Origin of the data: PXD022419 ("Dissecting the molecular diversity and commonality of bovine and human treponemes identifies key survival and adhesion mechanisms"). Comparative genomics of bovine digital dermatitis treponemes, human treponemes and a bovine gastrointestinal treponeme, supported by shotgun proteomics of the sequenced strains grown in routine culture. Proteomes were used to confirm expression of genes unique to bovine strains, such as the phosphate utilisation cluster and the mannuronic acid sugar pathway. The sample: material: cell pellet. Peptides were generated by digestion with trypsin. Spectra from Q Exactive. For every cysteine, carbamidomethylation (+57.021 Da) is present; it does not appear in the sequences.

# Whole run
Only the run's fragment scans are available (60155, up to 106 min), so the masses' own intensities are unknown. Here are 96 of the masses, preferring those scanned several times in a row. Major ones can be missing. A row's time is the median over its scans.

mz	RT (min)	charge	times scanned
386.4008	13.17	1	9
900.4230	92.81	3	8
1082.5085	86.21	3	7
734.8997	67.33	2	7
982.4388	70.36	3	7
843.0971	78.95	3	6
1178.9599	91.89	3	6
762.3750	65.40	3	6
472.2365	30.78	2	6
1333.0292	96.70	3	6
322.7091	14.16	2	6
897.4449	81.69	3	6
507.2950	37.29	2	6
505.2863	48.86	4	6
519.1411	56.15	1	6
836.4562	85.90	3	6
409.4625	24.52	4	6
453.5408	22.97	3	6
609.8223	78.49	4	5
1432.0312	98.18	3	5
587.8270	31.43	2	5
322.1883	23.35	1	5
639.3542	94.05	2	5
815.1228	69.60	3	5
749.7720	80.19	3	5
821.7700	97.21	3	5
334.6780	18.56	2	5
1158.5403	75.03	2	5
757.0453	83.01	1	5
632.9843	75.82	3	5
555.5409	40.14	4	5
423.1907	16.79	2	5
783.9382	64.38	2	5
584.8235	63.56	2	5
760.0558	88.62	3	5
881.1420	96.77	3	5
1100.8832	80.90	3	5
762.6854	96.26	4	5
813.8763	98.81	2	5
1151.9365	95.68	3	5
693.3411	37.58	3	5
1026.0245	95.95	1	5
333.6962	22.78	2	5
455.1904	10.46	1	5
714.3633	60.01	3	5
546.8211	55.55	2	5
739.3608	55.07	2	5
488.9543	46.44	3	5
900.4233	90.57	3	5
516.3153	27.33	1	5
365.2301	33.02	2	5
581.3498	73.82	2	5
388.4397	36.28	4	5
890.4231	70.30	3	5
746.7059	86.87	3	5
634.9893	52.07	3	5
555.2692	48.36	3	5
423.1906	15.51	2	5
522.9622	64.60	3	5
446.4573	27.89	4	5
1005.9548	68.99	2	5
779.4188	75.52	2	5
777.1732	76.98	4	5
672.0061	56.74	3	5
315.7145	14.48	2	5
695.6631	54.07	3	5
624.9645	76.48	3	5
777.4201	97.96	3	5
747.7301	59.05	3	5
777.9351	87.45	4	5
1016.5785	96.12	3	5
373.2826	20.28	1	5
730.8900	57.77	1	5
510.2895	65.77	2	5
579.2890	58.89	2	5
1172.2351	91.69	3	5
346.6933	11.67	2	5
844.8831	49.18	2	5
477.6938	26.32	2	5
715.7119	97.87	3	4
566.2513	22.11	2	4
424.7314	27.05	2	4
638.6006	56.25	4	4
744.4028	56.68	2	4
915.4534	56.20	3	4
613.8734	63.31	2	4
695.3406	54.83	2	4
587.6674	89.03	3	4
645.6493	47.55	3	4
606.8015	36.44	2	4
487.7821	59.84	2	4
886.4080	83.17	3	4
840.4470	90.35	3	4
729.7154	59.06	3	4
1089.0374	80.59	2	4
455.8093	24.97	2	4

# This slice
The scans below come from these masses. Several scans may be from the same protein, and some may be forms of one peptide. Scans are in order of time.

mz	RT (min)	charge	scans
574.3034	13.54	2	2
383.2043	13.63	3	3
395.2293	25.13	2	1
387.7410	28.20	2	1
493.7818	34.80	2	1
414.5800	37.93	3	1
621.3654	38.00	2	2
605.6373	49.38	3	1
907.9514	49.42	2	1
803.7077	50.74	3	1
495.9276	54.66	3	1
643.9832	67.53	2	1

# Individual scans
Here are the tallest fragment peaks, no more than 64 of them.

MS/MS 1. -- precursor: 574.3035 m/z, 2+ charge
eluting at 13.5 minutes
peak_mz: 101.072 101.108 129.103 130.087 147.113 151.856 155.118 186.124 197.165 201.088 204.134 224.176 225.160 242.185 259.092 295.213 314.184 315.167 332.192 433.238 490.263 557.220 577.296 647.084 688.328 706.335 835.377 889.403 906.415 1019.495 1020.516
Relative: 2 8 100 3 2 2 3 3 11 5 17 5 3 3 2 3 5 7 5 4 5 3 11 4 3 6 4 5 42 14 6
Marked peaks: 147.113 -> y1 +K, 204.134 -> y2 +G, 332.192 -> y3 +Q, 433.238 -> y4 +T, 490.263 -> y5 +G, 577.296 -> y6 +S, 706.335 -> y7 +E, 835.377 -> y8 +E, 906.415 -> y9 +A, 1019.495 -> y10 +L, 242.185 -> b2 +KL, 129.103 -> y1-H2O, 130.087 -> y1-NH3, 186.124 -> y2-H2O, 314.184 -> y3-H2O, 315.167 -> y3-NH3, 688.328 -> y7-H2O, 889.403 -> y9-NH3, 224.176 -> b2-H2O, 225.160 -> b2-NH3, 295.213 -> b3-H2O, 101.108 -> a1, 201.088 -> internal-AE, 259.092 -> internal-EE, 101.072 -> imm. Q
Leading candidate: KLAEESGTQGK (prob. 85%); or KLAEESSAQGK (prob. 15%)
The evidence is split between these peptides.
From: HAMP domain-containing protein (FUT82_10275, A0AAE6IU31, Treponema phagedenis)

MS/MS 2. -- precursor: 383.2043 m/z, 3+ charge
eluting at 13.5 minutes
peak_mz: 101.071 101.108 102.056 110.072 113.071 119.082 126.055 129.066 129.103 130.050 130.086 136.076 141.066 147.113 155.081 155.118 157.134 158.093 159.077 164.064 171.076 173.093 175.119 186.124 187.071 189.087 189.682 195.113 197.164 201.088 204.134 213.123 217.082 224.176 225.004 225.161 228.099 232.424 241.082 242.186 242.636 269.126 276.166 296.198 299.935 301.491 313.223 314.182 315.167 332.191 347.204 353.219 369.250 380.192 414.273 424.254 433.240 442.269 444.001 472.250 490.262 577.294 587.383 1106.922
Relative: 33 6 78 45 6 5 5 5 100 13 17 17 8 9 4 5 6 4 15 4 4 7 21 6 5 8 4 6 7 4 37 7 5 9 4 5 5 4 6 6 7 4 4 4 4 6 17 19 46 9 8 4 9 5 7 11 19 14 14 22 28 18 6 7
The same neutral mass as scan 1, at another charge and at about the same time. Shared peaks include that scan's b2, y1, y2, y3, y4, y5 and y6.
Marked peaks: 147.113 -> y1 +K, 204.134 -> y2 +G, 332.191 -> y3 +Q, 433.240 -> y4 +T, 490.262 -> y5 +G, 577.294 -> y6 +S, 242.186 -> b2 +KL, 313.223 -> b3 +A, 442.269 -> b4 +E, 129.103 -> y1-H2O, 130.086 -> y1-NH3, 186.124 -> y2-H2O, 314.182 -> y3-H2O, 315.167 -> y3-NH3, 472.250 -> y5-H2O, 224.176 -> b2-H2O, 225.161 -> b2-NH3, 296.198 -> b3-NH3, 424.254 -> b4-H2O, 213.123 -> b4-NH3 2+, 101.108 -> a1, 414.273 -> a4, 101.071 -> imm. Q, 102.056 -> imm. E
Leading candidate: KLAEESGTQGK (prob. 98%)
From: HAMP domain-containing protein (FUT82_10275, A0AAE6IU31, Treponema phagedenis)

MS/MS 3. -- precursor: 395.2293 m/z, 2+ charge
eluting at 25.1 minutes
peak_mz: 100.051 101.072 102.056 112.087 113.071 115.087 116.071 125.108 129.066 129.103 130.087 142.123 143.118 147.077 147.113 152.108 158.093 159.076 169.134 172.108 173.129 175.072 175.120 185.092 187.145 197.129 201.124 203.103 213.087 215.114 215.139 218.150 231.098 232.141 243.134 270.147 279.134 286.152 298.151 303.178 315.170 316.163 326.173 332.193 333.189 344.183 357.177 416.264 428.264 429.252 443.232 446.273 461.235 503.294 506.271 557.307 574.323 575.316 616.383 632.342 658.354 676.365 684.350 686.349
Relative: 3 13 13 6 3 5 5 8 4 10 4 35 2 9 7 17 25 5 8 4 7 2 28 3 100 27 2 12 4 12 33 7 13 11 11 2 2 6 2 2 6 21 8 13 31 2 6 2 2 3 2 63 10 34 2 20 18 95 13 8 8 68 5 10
Marked peaks: 175.120 -> y1 +R, 232.141 -> y2 +G, 333.189 -> y3 +T, 446.273 -> y4 +L, 575.316 -> y5 +E, 676.365 -> y6 +T, 215.139 -> b2 +LT, 344.183 -> b3 +E, 158.093 -> y1-NH3, 215.114 -> y2-NH3, 316.163 -> y3-NH3, 428.264 -> y4-H2O, 429.252 -> y4-NH3, 557.307 -> y5-H2O, 658.354 -> y6-H2O, 197.129 -> b2-H2O, 326.173 -> b3-H2O, 187.145 -> a2, 159.076 -> internal-TG, 203.103 -> internal-TE-CO, 213.087 -> internal-TE-H2O, 231.098 -> internal-TE, 243.134 -> internal-EL, 102.056 -> imm. E, 112.087 -> imm. R-NH3
Leading candidate: LTELTGR (prob. 99%)
From: HAMP domain-containing protein (FUT82_10275, A0AAE6IU31, Treponema phagedenis)

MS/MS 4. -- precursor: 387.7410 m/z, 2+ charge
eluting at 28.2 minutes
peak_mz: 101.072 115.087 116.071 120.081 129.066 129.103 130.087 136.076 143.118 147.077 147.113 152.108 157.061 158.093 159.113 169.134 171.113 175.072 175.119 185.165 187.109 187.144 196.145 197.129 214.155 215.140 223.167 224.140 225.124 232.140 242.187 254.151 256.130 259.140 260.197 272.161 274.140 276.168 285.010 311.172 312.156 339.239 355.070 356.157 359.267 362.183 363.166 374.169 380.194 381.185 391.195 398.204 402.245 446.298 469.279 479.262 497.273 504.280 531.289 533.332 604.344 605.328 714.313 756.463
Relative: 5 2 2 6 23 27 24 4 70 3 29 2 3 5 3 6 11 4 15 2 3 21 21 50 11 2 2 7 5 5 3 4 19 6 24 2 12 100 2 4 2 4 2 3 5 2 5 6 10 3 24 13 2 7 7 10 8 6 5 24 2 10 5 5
Marked peaks: 147.113 -> y1 +K, 260.197 -> y2 +L, 359.267 -> y3 +V, 446.298 -> y4 +S, 533.332 -> y5 +S, 129.103 -> y1-H2O, 130.087 -> y1-NH3, 242.187 -> y2-H2O, 215.140 -> y4-NH3 2+, 224.140 -> b2-H2O, 225.124 -> b2-NH3, 311.172 -> b3-H2O, 312.156 -> b3-NH3, 398.204 -> b4-H2O, 497.273 -> b5-H2O, 101.072 -> a1, 214.155 -> a2, 256.130 -> internal-SSV-H2O, 274.140 -> internal-SSV
Leading candidate: QISSVLK (prob. 99%)
From: HAMP domain-containing protein (FUT82_10275, A0AAE6IU31, Treponema phagedenis)

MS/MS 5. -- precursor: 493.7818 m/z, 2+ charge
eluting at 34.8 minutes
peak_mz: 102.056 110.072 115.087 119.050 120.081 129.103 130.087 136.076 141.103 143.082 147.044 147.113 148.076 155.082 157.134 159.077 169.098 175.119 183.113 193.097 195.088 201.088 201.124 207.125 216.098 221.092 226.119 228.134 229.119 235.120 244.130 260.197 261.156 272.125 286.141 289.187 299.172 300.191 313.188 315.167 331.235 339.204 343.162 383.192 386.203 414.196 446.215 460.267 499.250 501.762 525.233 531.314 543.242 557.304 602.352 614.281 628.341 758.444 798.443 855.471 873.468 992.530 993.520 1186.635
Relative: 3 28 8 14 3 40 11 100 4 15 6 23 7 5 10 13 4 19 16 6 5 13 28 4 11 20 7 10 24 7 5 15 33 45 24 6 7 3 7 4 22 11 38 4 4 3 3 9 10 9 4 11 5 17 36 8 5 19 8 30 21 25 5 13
Marked peaks: 147.113 -> y1 +K, 260.197 -> y2 +I, 331.235 -> y3 +A, 531.314 -> y5 +AE, 602.352 -> y6 +A, 758.444 -> y8 +GV, 873.468 -> y9 +D, 229.119 -> b2 +ID, 286.141 -> b3 +G, 129.103 -> y1-H2O, 130.087 -> y1-NH3, 201.124 -> a2, 228.134 -> internal-GVA, 272.125 -> internal-DGV, 299.172 -> internal-GVAA, 343.162 -> internal-DGVA, 102.056 -> imm. E
Leading candidate: IDGVAAEAIK (prob. 99%)
From: HAMP domain-containing protein (FUT82_10275, A0AAE6IU31, Treponema phagedenis)
Further peaks fit a co-eluting peptide: YGAPPHGGIAPGLDR [z=3] - 175.119 -> y1, 221.092 -> b2, 557.304 -> y5, 628.341 -> y6, 798.443 -> y8, 855.471 -> y9, 992.530 -> y10, 1186.635 -> y12

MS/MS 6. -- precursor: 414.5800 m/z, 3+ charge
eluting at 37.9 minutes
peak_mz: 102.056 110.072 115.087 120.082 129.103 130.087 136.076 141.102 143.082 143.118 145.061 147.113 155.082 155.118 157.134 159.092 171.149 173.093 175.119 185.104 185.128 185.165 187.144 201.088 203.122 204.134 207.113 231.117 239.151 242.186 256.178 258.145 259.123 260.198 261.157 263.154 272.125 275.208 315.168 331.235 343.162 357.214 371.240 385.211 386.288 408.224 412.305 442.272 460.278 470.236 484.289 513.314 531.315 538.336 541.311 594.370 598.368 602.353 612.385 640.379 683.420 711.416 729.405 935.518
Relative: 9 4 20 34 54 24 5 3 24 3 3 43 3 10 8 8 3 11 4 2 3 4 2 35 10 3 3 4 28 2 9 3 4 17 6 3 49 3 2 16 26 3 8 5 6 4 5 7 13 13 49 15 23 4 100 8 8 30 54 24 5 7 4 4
Relative to scan 5, the neutral mass is about 255.17 Da heavier. The peaks in common include scan 5's y1, y2, y3, y5 and y6. Moved by the same mass: scan 5's b2 to 484.289 (b4 here), b3 to 541.311 (b5 here).
Marked peaks: 147.113 -> y1 +K, 260.198 -> y2 +I, 331.235 -> y3 +A, 460.278 -> y4 +E, 531.315 -> y5 +A, 602.353 -> y6 +A, 256.178 -> b2 +VR, 484.289 -> b4 +ID, 541.311 -> b5 +G, 640.379 -> b6 +V, 711.416 -> b7 +A, 129.103 -> y1-H2O, 130.087 -> y1-NH3, 242.186 -> y2-H2O, 442.272 -> y4-H2O, 239.151 -> b2-NH3, 513.314 -> a5, 612.385 -> a6, 683.420 -> a7, 115.087 -> internal-AA-CO, 143.082 -> internal-AA, 157.134 -> internal-AI-CO, 173.093 -> internal-AE-CO, 185.128 -> internal-AI, 201.088 -> internal-AE, 272.125 -> internal-DGV, 343.162 -> internal-DGVA, 385.211 -> internal-IDGV, 102.056 -> imm. E
Leading candidate: VRIDGVAAEAIK (prob. 99%)
From: HAMP domain-containing protein (FUT82_10275, A0AAE6IU31, Treponema phagedenis)

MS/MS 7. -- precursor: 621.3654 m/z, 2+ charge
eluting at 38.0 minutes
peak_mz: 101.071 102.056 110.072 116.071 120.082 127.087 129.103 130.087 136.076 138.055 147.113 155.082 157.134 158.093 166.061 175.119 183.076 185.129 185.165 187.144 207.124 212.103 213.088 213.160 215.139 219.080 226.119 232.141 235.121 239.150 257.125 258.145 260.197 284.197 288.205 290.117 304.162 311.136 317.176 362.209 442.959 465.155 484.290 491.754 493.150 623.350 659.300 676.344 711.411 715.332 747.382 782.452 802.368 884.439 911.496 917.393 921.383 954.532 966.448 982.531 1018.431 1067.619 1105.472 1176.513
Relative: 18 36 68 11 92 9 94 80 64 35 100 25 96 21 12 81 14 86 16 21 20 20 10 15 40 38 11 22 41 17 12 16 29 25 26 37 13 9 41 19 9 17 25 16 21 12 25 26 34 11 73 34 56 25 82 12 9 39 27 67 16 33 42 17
Same neutral mass as scan 6, in a different charge state and at about the same time. Recurring here: that scan's b4, b7, y1 and y2.
Marked peaks: 147.113 -> y1 +K, 260.197 -> y2 +I, 484.290 -> b4, 711.411 -> b7 +GVA, 782.452 -> b8 +A, 911.496 -> b9 +E, 982.531 -> b10 +A, 129.103 -> y1-H2O, 130.087 -> y1-NH3, 239.150 -> b2-NH3, 623.350 -> b6-NH3, 954.532 -> a10, 102.056 -> imm. E
Leading candidate: VRIDGVAAEAIK (prob. 99%)
From: HAMP domain-containing protein (FUT82_10275, A0AAE6IU31, Treponema phagedenis)
Further peaks fit a co-eluting peptide: ALVLAM(ox)AASTDSGMNTHR [z=3] - 175.119 -> y1, 185.129 -> b2, 284.197 -> b3, 715.332 -> y6, 802.368 -> y7, 917.393 -> y8, 1018.431 -> y9, 1105.472 -> y10, 1176.513 -> y11

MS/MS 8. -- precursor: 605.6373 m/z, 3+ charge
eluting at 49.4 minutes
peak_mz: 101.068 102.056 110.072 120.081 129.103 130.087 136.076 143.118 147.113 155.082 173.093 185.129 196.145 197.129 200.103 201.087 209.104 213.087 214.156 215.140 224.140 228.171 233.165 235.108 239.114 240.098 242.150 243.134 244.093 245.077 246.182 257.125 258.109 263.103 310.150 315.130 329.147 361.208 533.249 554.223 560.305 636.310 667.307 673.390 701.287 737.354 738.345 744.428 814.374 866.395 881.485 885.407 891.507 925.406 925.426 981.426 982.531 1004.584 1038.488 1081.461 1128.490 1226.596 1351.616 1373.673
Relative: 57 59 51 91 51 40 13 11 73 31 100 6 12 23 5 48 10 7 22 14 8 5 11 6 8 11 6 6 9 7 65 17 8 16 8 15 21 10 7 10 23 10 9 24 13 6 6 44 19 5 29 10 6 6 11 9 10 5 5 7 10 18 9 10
Marked peaks: 147.113 -> y1 +K, 246.182 -> y2 +V, 361.208 -> y3 +D, 560.305 -> y5 +AQ, 673.390 -> y6 +L, 744.428 -> y7 +A, 881.485 -> y8 +H, 982.531 -> y9 +T, 1226.596 -> y11 +DE, 1373.673 -> y12 +F, 201.087 -> b2 +AE, 329.147 -> b3 +Q, 129.103 -> y1-H2O, 130.087 -> y1-NH3, 228.171 -> y2-H2O, 173.093 -> a2, 185.129 -> internal-AL, 200.103 -> internal-AQ, 209.104 -> internal-HA, 214.156 -> internal-QL-CO, 235.108 -> internal-FD-CO, 239.114 -> internal-TH, 240.098 -> internal-EQ-H2O, 242.150 -> internal-QL, 244.093 -> internal-QD, 245.077 -> internal-DE, 258.109 -> internal-EQ, 263.103 -> internal-FD, 310.150 -> internal-THA, 315.130 -> internal-AQD, 102.056 -> imm. E, 110.072 -> imm. H, 120.081 -> imm. F
Leading candidate: AEQLFDETHALAQDVK (prob. 99%)
From: HAMP domain-containing protein (FUT82_10275, A0AAE6IU31, Treponema phagedenis)

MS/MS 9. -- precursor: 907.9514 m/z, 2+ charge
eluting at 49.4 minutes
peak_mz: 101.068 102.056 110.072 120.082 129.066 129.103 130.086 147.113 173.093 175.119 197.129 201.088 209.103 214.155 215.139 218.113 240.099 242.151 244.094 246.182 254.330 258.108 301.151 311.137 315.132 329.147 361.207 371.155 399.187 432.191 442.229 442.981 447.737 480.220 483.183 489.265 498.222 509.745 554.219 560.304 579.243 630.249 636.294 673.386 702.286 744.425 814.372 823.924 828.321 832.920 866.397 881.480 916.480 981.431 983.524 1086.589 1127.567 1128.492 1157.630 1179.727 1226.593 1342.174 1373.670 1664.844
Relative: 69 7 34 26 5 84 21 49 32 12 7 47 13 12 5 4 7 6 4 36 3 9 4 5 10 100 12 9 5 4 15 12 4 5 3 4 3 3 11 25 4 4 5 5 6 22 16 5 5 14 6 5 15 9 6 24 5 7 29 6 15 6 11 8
The same neutral mass as scan 8, in a different charge state and at about the same time. Shared peaks include scan 8's y2, y3, y5, y6, y7, y8, y11 and y12.
Marked peaks: 147.113 -> y1 +K, 246.182 -> y2 +V, 361.207 -> y3 +D, 489.265 -> y4 +Q, 560.304 -> y5 +A, 673.386 -> y6 +L, 744.425 -> y7 +A, 881.480 -> y8 +H, 1226.593 -> y11 +DET, 1373.670 -> y12 +F, 201.088 -> b2 +AE, 329.147 -> b3 +Q, 442.229 -> b4 +L, 129.103 -> y1-H2O, 130.086 -> y1-NH3, 311.137 -> b3-H2O, 173.093 -> a2, 301.151 -> a3, 209.103 -> internal-HA, 214.155 -> internal-QL-CO, 240.099 -> internal-EQ-H2O, 242.151 -> internal-QL, 244.094 -> internal-QD, 258.108 -> internal-EQ, 315.132 -> internal-AQD, 483.183 -> internal-DETH, 102.056 -> imm. E, 110.072 -> imm. H, 120.082 -> imm. F
Leading candidate: AEQLFDETHALAQDVK (prob. 99%)
From: HAMP domain-containing protein (FUT82_10275, A0AAE6IU31, Treponema phagedenis)

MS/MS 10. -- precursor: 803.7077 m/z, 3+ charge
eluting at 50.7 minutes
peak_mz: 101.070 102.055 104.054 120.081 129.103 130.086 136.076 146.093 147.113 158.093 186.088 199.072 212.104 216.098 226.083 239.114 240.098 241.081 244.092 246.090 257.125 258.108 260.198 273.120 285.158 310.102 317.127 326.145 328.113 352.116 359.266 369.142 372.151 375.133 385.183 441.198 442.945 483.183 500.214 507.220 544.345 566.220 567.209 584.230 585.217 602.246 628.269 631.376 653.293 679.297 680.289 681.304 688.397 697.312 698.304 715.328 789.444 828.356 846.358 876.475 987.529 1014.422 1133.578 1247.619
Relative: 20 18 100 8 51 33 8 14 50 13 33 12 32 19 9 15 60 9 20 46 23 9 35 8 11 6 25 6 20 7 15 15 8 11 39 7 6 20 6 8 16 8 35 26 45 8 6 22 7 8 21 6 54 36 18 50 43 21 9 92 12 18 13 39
Marked peaks: 147.113 -> y1 +K, 260.198 -> y2 +L, 359.266 -> y3 +V, 544.345 -> y5 +GQ, 631.376 -> y6 +S, 688.397 -> y7 +G, 789.444 -> y8 +T, 876.475 -> y9 +S, 1133.578 -> y11 +EQ, 1247.619 -> y12 +N, 257.125 -> b2 +QQ, 602.246 -> b5 +EDT, 715.328 -> b6 +I, 846.358 -> b7 +M, 129.103 -> y1-H2O, 130.086 -> y1-NH3, 239.114 -> b2-H2O, 240.098 -> b2-NH3, 369.142 -> b3-NH3, 483.183 -> b4-H2O, 584.230 -> b5-H2O, 585.217 -> b5-NH3, 697.312 -> b6-H2O, 698.304 -> b6-NH3, 828.356 -> b7-H2O, 1014.422 -> b9-NH3, 101.070 -> a1, 158.093 -> internal-NA-CO, 186.088 -> internal-NA, 216.098 -> internal-QS, 226.083 -> internal-NE-H2O, 244.092 -> internal-NE, 246.090 -> internal-MN, 258.108 -> internal-QE, 273.120 -> internal-SGQ, 285.158 -> internal-GQV, 317.127 -> internal-MNA, 372.151 -> internal-NEQ, 375.133 -> internal-MNE, 102.055 -> imm. E, 104.054 -> imm. M
Leading candidate: QQEDTIMNAMNEQSTGSGQVLK (prob. 99%)
From: HAMP domain-containing protein (FUT82_10275, A0AAE6IU31, Treponema phagedenis)

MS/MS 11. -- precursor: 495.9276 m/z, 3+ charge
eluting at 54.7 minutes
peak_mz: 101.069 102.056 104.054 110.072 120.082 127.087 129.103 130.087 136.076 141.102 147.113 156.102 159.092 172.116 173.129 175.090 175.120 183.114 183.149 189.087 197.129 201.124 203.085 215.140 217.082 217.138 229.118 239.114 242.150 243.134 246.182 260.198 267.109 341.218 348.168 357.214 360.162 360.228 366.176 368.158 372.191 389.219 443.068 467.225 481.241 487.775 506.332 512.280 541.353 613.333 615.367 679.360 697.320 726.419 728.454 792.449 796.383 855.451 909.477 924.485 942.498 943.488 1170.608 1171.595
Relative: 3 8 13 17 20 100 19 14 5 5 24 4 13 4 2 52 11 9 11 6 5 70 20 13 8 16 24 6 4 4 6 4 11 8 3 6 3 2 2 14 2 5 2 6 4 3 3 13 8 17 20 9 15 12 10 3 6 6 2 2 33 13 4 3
Marked peaks: 147.113 -> y1 +K, 246.182 -> y2 +V, 512.280 -> y4 +HE, 613.333 -> y5 +T, 726.419 -> y6 +I, 855.451 -> y7 +E, 942.498 -> y8 +S, 1170.608 -> y10 +DI, 203.085 -> b2 +AM, 129.103 -> y1-H2O, 130.087 -> y1-NH3, 357.214 -> y3-H2O, 924.485 -> y8-H2O, 175.090 -> a2, 348.168 -> internal-HEV-H2O, 360.162 -> internal-MID, 366.176 -> internal-HEV, 368.158 -> internal-THE, 467.225 -> internal-THEV, 481.241 -> internal-EITH, 102.056 -> imm. E, 104.054 -> imm. M, 110.072 -> imm. H
Leading candidate: AMIDISEITHEVK (prob. 99%)
From: HAMP domain-containing protein (FUT82_10275, A0AAE6IU31, Treponema phagedenis)

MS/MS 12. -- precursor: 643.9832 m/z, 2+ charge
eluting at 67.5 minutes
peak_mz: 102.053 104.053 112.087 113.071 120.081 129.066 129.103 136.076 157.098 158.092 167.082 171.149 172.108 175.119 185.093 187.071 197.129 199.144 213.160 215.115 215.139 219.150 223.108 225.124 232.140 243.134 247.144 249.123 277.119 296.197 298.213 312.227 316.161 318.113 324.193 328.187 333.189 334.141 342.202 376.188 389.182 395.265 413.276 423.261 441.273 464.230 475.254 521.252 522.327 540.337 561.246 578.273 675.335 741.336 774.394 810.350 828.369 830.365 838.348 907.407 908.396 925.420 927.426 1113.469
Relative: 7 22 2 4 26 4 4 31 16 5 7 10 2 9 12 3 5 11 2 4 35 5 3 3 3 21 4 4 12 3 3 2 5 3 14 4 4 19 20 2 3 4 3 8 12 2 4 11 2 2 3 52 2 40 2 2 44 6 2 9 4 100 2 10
Marked peaks: none made
Leading candidate: unknown
A peptide near this m/z would explain some peaks: EIVVVFEGMPSYGGMTGR [z=3] - 175.119 -> y1, 232.140 -> y2, 243.134 -> b2, 333.189 -> y3, 342.202 -> b3, 441.273 -> b4, 464.230 -> y4, 521.252 -> y5, 540.337 -> b5, 578.273 -> y6, 741.336 -> y7, 828.369 -> y8, 925.420 -> y9

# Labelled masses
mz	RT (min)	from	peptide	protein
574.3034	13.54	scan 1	KLAEESGTQGK	HAMP domain-containing protein (A0AAE6IU31)
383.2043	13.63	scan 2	KLAEESGTQGK	HAMP domain-containing protein (A0AAE6IU31)
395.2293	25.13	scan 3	LTELTGR	HAMP domain-containing protein (A0AAE6IU31)
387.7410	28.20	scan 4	QISSVLK	HAMP domain-containing protein (A0AAE6IU31)
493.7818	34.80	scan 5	IDGVAAEAIK	HAMP domain-containing protein (A0AAE6IU31)
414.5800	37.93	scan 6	VRIDGVAAEAIK	HAMP domain-containing protein (A0AAE6IU31)
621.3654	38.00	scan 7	VRIDGVAAEAIK	HAMP domain-containing protein (A0AAE6IU31)
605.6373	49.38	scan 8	AEQLFDETHALAQDVK	HAMP domain-containing protein (A0AAE6IU31)
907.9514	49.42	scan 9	AEQLFDETHALAQDVK	HAMP domain-containing protein (A0AAE6IU31)
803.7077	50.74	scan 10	QQEDTIMNAMNEQSTGSGQVLK	HAMP domain-containing protein (A0AAE6IU31)
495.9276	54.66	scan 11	AMIDISEITHEVK	HAMP domain-containing protein (A0AAE6IU31)
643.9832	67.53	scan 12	unknown	-

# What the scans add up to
- Scans 1, 2, 3, 4, 5, 6, 7, 8, 9, 10 and 11: 8 peptides of HAMP domain-containing protein (FUT82_10275, A0AAE6IU31, Treponema phagedenis). These scans cover residues 553-570, 574-636 and 656-662 of its 707 residues.